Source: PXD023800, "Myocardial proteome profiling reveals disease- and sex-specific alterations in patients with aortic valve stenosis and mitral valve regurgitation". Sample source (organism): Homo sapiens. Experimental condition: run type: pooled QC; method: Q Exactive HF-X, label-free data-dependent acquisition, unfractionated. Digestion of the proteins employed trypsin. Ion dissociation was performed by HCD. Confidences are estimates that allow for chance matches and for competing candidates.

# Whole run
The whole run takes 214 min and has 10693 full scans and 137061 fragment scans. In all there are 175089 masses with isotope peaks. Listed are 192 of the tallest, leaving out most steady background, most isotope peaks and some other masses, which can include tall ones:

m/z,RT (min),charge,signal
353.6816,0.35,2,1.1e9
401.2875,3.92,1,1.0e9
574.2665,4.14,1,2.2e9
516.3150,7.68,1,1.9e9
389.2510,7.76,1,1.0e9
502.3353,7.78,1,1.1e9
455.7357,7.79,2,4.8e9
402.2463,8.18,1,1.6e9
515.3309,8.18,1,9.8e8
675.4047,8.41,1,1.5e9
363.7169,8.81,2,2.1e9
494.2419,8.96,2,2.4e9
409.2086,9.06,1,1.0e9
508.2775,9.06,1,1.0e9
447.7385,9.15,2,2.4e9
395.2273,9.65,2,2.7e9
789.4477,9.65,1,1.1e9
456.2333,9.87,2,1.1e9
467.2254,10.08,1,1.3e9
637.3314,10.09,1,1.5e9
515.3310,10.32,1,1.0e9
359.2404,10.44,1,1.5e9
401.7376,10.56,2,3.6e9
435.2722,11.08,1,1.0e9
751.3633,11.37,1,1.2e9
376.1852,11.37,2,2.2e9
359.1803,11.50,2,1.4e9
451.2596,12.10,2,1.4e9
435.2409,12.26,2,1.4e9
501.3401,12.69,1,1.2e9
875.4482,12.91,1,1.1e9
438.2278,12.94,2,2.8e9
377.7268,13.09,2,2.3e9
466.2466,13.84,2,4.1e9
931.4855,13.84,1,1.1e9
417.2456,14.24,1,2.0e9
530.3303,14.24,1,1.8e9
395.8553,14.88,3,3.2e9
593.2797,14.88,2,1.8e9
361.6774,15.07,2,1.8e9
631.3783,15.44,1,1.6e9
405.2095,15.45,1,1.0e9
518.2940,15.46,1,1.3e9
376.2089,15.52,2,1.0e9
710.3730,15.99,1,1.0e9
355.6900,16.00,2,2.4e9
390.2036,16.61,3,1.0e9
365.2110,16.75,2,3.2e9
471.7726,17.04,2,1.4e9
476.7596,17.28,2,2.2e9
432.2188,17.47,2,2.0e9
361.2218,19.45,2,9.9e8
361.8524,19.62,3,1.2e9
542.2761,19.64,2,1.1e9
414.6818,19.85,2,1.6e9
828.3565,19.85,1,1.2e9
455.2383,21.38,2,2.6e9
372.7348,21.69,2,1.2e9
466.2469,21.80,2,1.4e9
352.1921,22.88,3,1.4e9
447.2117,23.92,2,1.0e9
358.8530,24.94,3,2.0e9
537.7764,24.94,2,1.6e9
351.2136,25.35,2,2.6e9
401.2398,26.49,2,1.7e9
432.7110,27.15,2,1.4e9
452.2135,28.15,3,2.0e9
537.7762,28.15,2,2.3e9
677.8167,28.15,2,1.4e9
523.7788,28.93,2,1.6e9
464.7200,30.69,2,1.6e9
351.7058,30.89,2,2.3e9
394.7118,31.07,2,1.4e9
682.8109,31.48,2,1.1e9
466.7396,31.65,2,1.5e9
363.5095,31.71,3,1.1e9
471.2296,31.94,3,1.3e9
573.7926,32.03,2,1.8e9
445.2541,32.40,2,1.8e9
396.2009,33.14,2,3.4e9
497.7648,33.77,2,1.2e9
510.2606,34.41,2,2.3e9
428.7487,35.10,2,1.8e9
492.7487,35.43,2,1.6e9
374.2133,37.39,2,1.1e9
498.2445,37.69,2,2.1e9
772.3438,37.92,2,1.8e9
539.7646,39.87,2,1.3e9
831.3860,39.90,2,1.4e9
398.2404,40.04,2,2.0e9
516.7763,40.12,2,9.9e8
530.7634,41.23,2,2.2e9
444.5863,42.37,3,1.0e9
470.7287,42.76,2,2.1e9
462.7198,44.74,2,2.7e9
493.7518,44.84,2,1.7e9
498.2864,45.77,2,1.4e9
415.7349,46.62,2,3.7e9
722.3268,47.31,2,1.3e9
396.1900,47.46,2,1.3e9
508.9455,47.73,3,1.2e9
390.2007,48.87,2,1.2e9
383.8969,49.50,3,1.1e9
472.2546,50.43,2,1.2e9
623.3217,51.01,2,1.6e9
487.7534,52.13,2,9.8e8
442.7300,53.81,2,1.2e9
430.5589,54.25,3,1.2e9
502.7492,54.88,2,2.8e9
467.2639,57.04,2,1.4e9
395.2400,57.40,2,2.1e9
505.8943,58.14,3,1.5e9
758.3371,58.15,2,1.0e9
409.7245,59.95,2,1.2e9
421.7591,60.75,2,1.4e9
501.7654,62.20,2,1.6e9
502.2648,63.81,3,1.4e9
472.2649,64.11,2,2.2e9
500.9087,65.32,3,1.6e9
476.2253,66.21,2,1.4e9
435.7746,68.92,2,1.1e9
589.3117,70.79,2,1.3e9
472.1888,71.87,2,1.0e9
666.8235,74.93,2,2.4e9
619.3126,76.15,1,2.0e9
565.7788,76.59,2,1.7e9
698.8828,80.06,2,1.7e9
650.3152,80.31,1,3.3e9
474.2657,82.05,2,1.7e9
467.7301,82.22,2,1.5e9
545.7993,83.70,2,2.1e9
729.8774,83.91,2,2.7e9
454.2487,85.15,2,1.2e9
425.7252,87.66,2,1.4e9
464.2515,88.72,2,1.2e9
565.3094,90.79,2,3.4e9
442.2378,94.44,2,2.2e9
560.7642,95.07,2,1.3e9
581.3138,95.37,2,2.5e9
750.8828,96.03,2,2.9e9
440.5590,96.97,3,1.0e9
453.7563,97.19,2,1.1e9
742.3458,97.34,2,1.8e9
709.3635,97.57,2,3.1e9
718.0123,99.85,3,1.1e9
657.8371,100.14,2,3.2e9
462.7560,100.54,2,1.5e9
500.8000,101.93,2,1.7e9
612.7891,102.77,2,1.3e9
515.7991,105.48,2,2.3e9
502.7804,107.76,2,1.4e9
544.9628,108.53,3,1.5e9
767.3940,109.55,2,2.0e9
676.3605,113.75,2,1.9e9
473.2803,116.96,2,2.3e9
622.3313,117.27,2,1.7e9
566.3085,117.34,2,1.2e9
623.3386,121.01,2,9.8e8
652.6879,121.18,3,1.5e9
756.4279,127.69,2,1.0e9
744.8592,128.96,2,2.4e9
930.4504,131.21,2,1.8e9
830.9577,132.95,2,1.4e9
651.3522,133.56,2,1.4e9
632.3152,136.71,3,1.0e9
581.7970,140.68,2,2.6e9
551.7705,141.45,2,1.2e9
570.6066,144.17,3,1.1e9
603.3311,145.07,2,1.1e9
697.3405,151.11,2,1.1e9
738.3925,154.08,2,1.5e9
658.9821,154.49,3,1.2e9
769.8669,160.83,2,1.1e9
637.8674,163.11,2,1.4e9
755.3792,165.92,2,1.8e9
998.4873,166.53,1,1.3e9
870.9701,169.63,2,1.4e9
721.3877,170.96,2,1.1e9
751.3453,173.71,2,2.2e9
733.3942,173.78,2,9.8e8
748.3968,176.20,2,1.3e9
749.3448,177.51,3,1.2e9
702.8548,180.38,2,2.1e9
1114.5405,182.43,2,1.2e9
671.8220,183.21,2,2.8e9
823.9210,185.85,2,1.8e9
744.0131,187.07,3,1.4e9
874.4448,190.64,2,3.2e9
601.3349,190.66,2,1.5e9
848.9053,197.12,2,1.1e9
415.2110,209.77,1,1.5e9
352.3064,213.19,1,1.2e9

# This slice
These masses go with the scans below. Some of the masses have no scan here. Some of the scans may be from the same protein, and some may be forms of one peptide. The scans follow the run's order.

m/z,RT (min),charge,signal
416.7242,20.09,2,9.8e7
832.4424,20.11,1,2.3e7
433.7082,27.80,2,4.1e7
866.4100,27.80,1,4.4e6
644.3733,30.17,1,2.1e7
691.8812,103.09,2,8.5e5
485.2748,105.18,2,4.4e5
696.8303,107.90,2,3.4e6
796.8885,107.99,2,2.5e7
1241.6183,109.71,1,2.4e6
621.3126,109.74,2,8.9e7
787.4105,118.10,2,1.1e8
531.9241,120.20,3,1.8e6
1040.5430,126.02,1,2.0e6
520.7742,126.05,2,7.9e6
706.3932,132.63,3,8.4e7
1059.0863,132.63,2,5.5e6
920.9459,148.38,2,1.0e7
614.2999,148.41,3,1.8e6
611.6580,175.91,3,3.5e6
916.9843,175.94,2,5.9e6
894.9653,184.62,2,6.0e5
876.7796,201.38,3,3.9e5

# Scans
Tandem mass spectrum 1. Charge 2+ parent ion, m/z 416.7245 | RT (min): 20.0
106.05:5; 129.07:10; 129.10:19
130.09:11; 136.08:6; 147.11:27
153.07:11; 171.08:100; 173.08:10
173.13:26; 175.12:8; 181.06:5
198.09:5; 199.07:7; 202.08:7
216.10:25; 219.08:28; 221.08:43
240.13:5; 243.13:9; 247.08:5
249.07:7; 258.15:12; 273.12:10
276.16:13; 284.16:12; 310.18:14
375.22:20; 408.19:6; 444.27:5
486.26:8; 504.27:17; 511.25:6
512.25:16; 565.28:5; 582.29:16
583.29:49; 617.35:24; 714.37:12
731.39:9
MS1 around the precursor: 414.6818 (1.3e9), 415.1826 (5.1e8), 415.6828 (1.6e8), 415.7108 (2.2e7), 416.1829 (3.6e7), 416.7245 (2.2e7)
Candidate: TNIEVEK
Chance of being right: 0.99
Could also be: none in contention
Ions assigned:
147.11	y1
276.16	y2
375.22	y3
504.27	y4
617.35	y5
731.39	y6
216.10	b2
129.10	y1-H2O
130.09	y1-NH3
258.15	y2-H2O
486.26	y4-H2O
714.37	y6-NH3
198.09	b2-H2O
199.07	b2-NH3

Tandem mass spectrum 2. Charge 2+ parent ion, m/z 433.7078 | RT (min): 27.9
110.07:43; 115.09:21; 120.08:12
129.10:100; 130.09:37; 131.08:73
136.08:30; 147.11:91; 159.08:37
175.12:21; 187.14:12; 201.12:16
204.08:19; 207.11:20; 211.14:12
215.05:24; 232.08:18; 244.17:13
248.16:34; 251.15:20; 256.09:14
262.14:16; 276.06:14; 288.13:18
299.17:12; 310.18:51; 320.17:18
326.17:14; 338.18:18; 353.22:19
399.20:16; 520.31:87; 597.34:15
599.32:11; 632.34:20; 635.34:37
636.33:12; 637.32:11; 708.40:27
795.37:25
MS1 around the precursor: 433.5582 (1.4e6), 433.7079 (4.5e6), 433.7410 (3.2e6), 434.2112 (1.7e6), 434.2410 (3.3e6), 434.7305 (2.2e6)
Candidate: AC(+57.02)DPIYK
Chance of being right: 0.99
Could also be: none in contention
Ions assigned:
147.11	y1
310.18	y2
520.31	y4
635.34	y5
795.37	y6
232.08	b2
129.10	y1-H2O
130.09	y1-NH3
204.08	a2
326.17	internal-DPI
136.08	imm. Y

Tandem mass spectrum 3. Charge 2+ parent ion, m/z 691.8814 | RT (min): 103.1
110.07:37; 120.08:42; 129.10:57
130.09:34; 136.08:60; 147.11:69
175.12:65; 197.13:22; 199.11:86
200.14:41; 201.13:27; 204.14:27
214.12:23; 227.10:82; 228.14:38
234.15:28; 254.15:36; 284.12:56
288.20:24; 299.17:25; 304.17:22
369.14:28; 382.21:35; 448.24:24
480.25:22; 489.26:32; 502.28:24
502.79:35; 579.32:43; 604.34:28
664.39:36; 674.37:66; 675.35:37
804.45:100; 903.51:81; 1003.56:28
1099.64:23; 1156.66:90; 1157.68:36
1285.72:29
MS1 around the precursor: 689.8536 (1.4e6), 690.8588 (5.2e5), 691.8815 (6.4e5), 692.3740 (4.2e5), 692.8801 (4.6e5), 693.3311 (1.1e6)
Candidate: PEGPVVISGVTAEK
Chance of being right: 0.99
Could also be: none in contention
Ions assigned:
147.11	y1
448.24	y4
604.34	y6
804.45	y8
903.51	y9
1099.64	y11
1156.66	y12
1285.72	y13
227.10	b2
284.12	b3
480.25	b5
579.32	b6
129.10	y1-H2O
130.09	y1-NH3
199.11	a2
197.13	internal-PV
201.13	internal-IS
254.15	internal-GPV

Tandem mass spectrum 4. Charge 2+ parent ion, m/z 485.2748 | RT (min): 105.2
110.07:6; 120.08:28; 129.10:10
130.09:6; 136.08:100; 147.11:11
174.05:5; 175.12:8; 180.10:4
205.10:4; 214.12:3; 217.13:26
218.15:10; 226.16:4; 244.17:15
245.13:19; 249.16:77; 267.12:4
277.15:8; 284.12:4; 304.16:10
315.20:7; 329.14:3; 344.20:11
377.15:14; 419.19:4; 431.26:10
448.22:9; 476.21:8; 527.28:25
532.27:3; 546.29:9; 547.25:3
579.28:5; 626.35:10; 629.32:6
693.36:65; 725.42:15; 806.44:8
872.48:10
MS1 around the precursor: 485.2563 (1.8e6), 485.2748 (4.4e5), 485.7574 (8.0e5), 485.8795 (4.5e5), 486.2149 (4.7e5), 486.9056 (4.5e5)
Candidate: PFVVPDAPK
Chance of being right: 0.99
Could also be: none in contention
Ions assigned:
147.11	y1
244.17	y2
315.20	y3
527.28	y5
626.35	y6
725.42	y7
872.48	y8
245.13	b2
344.20	b3
129.10	y1-H2O
130.09	y1-NH3
226.16	y2-H2O
217.13	a2
284.12	internal-PDA
120.08	imm. F

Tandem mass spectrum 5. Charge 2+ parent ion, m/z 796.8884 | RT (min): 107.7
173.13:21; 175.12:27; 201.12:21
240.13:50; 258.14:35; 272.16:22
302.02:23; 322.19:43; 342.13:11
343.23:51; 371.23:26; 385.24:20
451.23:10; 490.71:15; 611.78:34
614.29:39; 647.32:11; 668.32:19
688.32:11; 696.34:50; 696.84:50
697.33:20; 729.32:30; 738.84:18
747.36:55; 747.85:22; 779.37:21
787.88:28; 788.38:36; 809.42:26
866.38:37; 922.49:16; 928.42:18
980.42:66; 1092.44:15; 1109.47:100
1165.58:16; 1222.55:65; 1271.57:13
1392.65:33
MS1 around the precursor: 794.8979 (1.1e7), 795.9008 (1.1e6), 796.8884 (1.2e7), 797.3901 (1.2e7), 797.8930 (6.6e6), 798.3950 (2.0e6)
Candidate: VTGLIENHDYEFR
Chance of being right: 0.99
Could also be: none in contention
Ions assigned:
175.12	y1
322.19	y2
451.23	y3
614.29	y4
729.32	y5
866.38	y6
980.42	y7
490.71	y7^2+
1109.47	y8
1222.55	y9
611.78	y9^2+
668.32	y10^2+
1392.65	y11
696.84	y11^2+
747.36	y12^2+
201.12	b2
258.14	b3
371.23	b4
1092.44	y8-NH3
688.32	y11-NH3^2+
738.84	y12-NH3^2+
240.13	b3-H2O
173.13	a2
343.23	a4
787.88	prec-H2O^2+
788.38	prec-NH3^2+
272.16	internal-TGL
385.24	internal-TGLI

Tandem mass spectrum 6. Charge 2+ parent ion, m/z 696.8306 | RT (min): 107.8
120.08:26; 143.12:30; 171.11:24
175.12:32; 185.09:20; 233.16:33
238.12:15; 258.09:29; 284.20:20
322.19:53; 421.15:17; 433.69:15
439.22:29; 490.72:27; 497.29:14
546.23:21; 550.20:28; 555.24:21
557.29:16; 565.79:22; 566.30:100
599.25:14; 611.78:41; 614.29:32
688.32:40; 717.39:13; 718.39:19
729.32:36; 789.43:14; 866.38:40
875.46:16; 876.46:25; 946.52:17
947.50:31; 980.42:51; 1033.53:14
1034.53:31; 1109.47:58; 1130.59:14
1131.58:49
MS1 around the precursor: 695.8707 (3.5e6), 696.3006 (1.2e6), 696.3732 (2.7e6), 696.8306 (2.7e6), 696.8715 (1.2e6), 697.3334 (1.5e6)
Against scan 5, this peptide measures about 200.12 Da lighter. Shared peaks include that scan's y2, y4, y5, y6, y7, y7^2+, y8 and y9^2+. Shifted by that mass: that scan's b4 to 171.11 (b2 here).
Candidate: GLIENHDYEFR
Chance of being right: 0.99
Could also be: none in contention
Ions assigned:
175.12	y1
322.19	y2
614.29	y4
729.32	y5
866.38	y6
433.69	y6^2+
980.42	y7
490.72	y7^2+
1109.47	y8
555.24	y8^2+
611.78	y9^2+
171.11	b2
284.20	b3
546.23	y8-H2O^2+
143.12	a2
688.32	prec-NH3^2+
120.08	imm. F

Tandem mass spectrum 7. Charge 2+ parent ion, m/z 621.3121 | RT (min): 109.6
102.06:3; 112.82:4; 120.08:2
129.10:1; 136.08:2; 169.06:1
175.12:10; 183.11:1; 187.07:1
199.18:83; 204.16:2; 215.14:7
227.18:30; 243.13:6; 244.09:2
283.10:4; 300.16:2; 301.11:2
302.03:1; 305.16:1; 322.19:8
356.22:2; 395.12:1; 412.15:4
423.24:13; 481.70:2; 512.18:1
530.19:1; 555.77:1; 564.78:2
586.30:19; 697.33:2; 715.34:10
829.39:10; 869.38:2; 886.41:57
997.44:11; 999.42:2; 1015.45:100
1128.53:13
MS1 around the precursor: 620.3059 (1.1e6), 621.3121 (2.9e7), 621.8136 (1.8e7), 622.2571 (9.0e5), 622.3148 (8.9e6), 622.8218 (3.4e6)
Candidate: LLEGNEYTFR
Chance of being right: 0.99
Could also be: none in contention
Ions assigned:
175.12	y1
322.19	y2
423.24	y3
586.30	y4
715.34	y5
829.39	y6
886.41	y7
1015.45	y8
1128.53	y9
564.78	y9^2+
227.18	b2
356.22	b3
305.16	y2-NH3
697.33	y5-H2O
869.38	y7-NH3
997.44	y8-H2O
555.77	y9-H2O^2+
199.18	a2
169.06	internal-EG-H2O
187.07	internal-EG
215.14	internal-LE-CO
243.13	internal-LE
244.09	internal-NE
283.10	internal-EGN-H2O
300.16	internal-LEG
301.11	internal-EGN
102.06	imm. E
120.08	imm. F
136.08	imm. Y

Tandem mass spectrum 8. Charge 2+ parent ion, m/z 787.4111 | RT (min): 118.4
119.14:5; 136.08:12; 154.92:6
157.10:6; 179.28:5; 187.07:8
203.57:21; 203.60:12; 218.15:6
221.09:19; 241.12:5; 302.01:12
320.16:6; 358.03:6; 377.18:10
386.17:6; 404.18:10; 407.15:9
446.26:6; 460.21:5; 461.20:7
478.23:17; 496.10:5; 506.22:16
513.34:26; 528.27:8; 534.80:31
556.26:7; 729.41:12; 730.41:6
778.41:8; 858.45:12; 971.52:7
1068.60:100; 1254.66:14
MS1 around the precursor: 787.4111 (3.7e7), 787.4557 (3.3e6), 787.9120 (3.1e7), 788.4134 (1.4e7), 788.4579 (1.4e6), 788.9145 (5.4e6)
Candidate: YGVGEPLESEPVVAK
Chance of being right: 0.99
Could also be: none in contention
Ions assigned:
218.15	y2
513.34	y5
729.41	y7
858.45	y8
1068.60	y10
534.80	y10^2+
1254.66	y12
221.09	b2
320.16	b3
377.18	b4
506.22	b5
478.23	a5
778.41	prec-H2O^2+
157.10	internal-GV
187.07	internal-GE
556.26	internal-PLESE
136.08	imm. Y

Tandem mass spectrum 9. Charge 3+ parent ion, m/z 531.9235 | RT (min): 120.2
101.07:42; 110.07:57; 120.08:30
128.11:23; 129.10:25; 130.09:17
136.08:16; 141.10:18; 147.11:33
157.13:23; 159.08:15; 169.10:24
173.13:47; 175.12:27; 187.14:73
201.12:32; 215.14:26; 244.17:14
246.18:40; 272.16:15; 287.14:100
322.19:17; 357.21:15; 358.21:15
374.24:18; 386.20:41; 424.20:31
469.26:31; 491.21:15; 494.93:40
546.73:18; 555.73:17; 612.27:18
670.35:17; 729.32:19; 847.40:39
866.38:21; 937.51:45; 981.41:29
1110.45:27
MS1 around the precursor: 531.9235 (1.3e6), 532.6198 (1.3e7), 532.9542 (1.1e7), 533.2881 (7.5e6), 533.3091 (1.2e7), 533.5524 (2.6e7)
Relative to scan 5, this peptide measures about 0.99 Da heavier. Shared peaks include that scan's b2, y1, y2, y5 and y6. Shifted by that mass, divided by the ion's charge: that scan's y7 to 981.41, y7^2+ to 491.21, y8 to 1110.45, y9^2+ to 612.27.
Candidate: VTGLIEN(+0.98)HDYEFR
Chance of being right: 0.99
Could also be: none in contention
Ions assigned:
175.12	y1
322.19	y2
729.32	y5
866.38	y6
981.41	y7
491.21	y7^2+
1110.45	y8
555.73	y8^2+
612.27	y9^2+
201.12	b2
546.73	y8-H2O^2+
173.13	a2
272.16	internal-TGL
110.07	imm. H
120.08	imm. F
136.08	imm. Y

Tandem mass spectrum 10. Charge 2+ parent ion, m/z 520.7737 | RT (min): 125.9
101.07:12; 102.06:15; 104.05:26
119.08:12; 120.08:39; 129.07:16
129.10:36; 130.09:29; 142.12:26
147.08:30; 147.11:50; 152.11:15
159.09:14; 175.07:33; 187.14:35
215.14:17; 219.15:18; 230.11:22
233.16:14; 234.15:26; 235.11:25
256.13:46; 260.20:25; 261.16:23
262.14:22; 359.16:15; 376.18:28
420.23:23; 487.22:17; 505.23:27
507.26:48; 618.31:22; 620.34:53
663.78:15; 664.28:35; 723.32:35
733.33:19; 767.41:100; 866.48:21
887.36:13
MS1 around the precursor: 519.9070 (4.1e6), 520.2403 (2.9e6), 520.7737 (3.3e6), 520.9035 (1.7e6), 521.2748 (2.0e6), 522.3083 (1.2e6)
Candidate: SSVFLSWSK
Chance of being right: 0.99
Could also be: none in contention
Ions assigned:
147.11	y1
234.15	y2
420.23	y3
507.26	y4
620.34	y5
767.41	y6
866.48	y7
175.07	b2
129.10	y1-H2O
130.09	y1-NH3
256.13	b3-H2O
147.08	a2
233.16	internal-FL-CO
261.16	internal-FL
120.08	imm. F
159.09	imm. W

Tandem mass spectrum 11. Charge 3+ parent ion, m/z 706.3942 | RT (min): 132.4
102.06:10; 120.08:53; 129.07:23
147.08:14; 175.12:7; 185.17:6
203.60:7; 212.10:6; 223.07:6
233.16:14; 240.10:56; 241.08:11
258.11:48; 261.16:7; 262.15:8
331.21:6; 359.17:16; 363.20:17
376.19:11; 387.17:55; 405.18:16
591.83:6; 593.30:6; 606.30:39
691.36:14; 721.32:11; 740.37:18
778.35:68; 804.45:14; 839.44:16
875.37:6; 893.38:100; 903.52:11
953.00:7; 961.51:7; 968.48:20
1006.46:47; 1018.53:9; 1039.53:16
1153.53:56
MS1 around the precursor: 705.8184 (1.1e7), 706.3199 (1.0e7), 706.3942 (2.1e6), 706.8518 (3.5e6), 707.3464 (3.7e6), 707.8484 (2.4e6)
Relative to scan 3, this peptide measures about 734.41 Da heavier. Shared peaks include that scan's y8 and y9. Shifted by that mass: that scan's b2 to 961.51 (b9 here), b3 to 1018.53 (b10 here).
Candidate: VLDRPGPPEGPVVISGVTAEK
Chance of being right: 0.90
Could also be: none in contention
Ions assigned:
691.36	y7
804.45	y8
903.52	y9
953.00	y19^2+
961.51	b9
1018.53	b10
185.17	a2
102.06	imm. E
Probable co-eluting peptide: EQFLDGDGWTSR, 2+, precursor 705.82. Ions: y1 175.12, b2 258.11, y2 262.15, y3 363.20, b3 405.18, y5 606.30, y6 721.32, y7 778.35, y8 893.38, y9 1006.46, y10 1153.53

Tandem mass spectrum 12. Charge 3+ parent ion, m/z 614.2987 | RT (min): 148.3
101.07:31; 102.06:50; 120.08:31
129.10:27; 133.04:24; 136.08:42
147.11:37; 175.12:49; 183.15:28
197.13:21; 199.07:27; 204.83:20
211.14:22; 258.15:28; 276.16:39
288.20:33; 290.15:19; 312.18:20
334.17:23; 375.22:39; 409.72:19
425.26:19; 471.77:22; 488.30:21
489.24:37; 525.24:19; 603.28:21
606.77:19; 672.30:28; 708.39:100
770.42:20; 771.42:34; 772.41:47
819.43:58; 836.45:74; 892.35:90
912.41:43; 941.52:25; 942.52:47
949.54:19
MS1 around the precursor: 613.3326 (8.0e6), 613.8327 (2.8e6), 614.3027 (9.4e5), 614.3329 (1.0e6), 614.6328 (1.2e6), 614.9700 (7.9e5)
Candidate: PIYDGGC(+57.02)EIQGYIVEK
Chance of being right: 0.99
Could also be: none in contention
Ions assigned:
147.11	y1
276.16	y2
375.22	y3
488.30	y4
708.39	y6
836.45	y7
949.54	y8
211.14	b2
489.24	b4
603.28	b6
892.35	b8
129.10	y1-H2O
258.15	y2-H2O
819.43	y7-NH3
409.72	y7-H2O^2+
183.15	a2
334.17	internal-GYI
101.07	imm. Q
102.06	imm. E
133.04	imm. C(cam)
136.08	imm. Y

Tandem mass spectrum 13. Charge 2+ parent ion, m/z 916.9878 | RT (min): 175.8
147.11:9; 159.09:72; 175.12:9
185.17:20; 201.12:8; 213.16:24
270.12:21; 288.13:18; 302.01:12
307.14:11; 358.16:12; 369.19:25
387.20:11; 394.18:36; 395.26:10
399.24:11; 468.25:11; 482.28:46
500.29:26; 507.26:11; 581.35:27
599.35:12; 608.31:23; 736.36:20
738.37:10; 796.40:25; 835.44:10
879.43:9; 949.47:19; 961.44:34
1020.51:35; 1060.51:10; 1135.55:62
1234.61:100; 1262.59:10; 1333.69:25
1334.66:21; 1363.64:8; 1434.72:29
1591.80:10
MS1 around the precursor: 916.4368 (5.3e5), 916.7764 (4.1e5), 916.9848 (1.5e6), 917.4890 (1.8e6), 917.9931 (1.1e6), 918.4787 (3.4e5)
Candidate: LVWTVVDANVQTLSC(+57.02)K
Chance of being right: 0.99
Could also be: none in contention
Ions assigned:
147.11	y1
307.14	y2
394.18	y3
507.26	y4
608.31	y5
736.36	y6
835.44	y7
949.47	y8
1020.51	y9
1135.55	y10
1234.61	y11
1333.69	y12
1434.72	y13
213.16	b2
399.24	b3
500.29	b4
599.35	b5
482.28	b4-H2O
581.35	b5-H2O
185.17	a2
201.12	internal-TV
270.12	internal-WT-H2O
288.13	internal-WT
369.19	internal-VWT-H2O
387.20	internal-VWT
159.09	imm. W

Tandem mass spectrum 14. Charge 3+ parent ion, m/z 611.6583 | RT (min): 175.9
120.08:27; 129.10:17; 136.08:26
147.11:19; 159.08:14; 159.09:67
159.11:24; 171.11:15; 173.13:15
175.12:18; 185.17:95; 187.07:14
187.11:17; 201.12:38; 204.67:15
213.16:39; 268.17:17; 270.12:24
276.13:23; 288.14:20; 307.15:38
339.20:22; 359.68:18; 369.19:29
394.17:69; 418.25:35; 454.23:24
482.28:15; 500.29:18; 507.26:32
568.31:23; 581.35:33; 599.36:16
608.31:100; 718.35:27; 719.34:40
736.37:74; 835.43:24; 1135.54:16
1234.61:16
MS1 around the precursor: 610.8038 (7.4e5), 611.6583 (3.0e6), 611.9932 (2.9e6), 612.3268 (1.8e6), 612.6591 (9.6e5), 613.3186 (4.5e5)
The same neutral mass as scan 13, in a different charge state and at about the same time. The peaks in common include that scan's y2, y3, y4, y5, y6, y7, y10 and y11.
Candidate: LVWTVVDANVQTLSC(+57.02)K
Chance of being right: 0.99
Could also be: none in contention
Ions assigned:
147.11	y1
307.15	y2
394.17	y3
507.26	y4
608.31	y5
736.37	y6
835.43	y7
1135.54	y10
1234.61	y11
213.16	b2
500.29	b4
599.36	b5
129.10	y1-H2O
718.35	y6-H2O
719.34	y6-NH3
359.68	y6-H2O^2+
482.28	b4-H2O
581.35	b5-H2O
185.17	a2
159.08	internal-DA-CO
173.13	internal-TV-CO
187.07	internal-DA
201.12	internal-TV
270.12	internal-WT-H2O
288.14	internal-WT
159.09	imm. W

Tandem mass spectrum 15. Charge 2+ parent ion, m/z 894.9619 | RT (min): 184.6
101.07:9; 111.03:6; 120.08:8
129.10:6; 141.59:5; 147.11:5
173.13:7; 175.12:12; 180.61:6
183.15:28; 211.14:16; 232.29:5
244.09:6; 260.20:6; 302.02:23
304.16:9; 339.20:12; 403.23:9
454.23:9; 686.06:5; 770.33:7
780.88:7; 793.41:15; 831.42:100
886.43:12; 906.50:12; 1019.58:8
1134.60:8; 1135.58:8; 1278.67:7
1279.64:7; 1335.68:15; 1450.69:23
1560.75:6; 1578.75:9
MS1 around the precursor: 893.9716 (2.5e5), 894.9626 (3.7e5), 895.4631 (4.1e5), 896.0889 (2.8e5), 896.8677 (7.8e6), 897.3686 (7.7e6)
Candidate: PLQDGGSDIINYIVER
Chance of being right: 0.99
Could also be: none in contention
Ions assigned:
175.12	y1
304.16	y2
403.23	y3
793.41	y6
906.50	y7
1019.58	y8
1134.60	y9
1278.67	y11
1335.68	y12
1450.69	y13
1578.75	y14
211.14	b2
339.20	b3
454.23	b4
770.33	b8
1560.75	y14-H2O
780.88	y14-H2O^2+
183.15	a2
886.43	prec-NH3^2+
101.07	imm. Q

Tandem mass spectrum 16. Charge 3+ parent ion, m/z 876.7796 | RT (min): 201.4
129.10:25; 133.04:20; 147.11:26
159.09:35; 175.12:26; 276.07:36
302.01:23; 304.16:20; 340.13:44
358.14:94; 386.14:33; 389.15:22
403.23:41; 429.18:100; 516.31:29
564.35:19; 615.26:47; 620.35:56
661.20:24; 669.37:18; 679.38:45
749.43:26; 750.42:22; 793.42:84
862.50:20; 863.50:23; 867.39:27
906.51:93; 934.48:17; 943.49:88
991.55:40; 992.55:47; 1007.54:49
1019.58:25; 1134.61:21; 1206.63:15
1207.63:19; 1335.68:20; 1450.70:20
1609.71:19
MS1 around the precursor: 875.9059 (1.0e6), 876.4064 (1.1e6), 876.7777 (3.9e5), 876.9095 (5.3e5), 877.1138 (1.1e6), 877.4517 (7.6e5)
Compared with scan 15, the neutral mass is about 839.41 Da heavier. The peaks in common include that scan's y2, y3, y6, y7, y8, y9, y12 and y13. Moved by the same mass: that scan's b8 to 1609.71 (b15 here).
Candidate: C(+39.99)TLAWKPPLQDGGSDIINYIVER
Chance of being right: 0.70
Could also be: other (0.30)
Ions assigned:
175.12	y1
304.16	y2
403.23	y3
516.31	y4
679.38	y5
793.42	y6
906.51	y7
1019.58	y8
1134.61	y9
1335.68	y12
1450.70	y13
943.49	y17^2+
1007.54	y18^2+
358.14	b3
429.18	b4
615.26	b5
1609.71	b15
934.48	y17-H2O^2+
340.13	b3-H2O
159.09	imm. W

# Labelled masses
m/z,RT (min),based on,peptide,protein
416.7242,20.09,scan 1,TNIEVEK,TTN
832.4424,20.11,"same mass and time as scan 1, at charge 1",TNIEVEK,TTN
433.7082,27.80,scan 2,AC(+57.02)DPIYK,TTN
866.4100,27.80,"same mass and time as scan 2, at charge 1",AC(+57.02)DPIYK,TTN
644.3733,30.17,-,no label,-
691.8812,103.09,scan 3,PEGPVVISGVTAEK,TTN
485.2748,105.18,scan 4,PFVVPDAPK,TTN
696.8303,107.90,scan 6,GLIENHDYEFR,TTN
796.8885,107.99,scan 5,VTGLIENHDYEFR,TTN
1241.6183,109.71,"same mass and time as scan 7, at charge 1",LLEGNEYTFR,TTN
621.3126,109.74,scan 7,LLEGNEYTFR,TTN
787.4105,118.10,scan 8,YGVGEPLESEPVVAK,TTN
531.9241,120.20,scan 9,VTGLIEN(+0.98)HDYEFR,TTN
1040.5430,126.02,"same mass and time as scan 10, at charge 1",SSVFLSWSK,TTN
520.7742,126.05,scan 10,SSVFLSWSK,TTN
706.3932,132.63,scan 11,VLDRPGPPEGPVVISGVTAEK,TTN
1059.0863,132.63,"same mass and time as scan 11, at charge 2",VLDRPGPPEGPVVISGVTAEK,TTN
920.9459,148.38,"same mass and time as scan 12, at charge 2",PIYDGGC(+57.02)EIQGYIVEK,TTN
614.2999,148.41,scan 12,PIYDGGC(+57.02)EIQGYIVEK,TTN
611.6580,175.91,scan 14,LVWTVVDANVQTLSC(+57.02)K,TTN
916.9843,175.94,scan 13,LVWTVVDANVQTLSC(+57.02)K,TTN
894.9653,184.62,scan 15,PLQDGGSDIINYIVER,TTN
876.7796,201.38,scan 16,C(+39.99)TLAWKPPLQDGGSDIINYIVER (uncertain),"TTN, if the peptide is right"

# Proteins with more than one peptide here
- Scans 1, 2, 3, 4, 5, 6, 7, 8, 9, 10, 11, 12, 13, 14 and 15: 13 peptides of Titin (TTN, Q8WZ42). These scans cover residues 23560-23580, 23588-23603, 23609-23624, 23628-23637, 23644-23658, 23660-23668, 23725-23737, 23758-23764, 23779-23803 and 23823-23829 of its 34350 residues. Scan 16 may belong here too.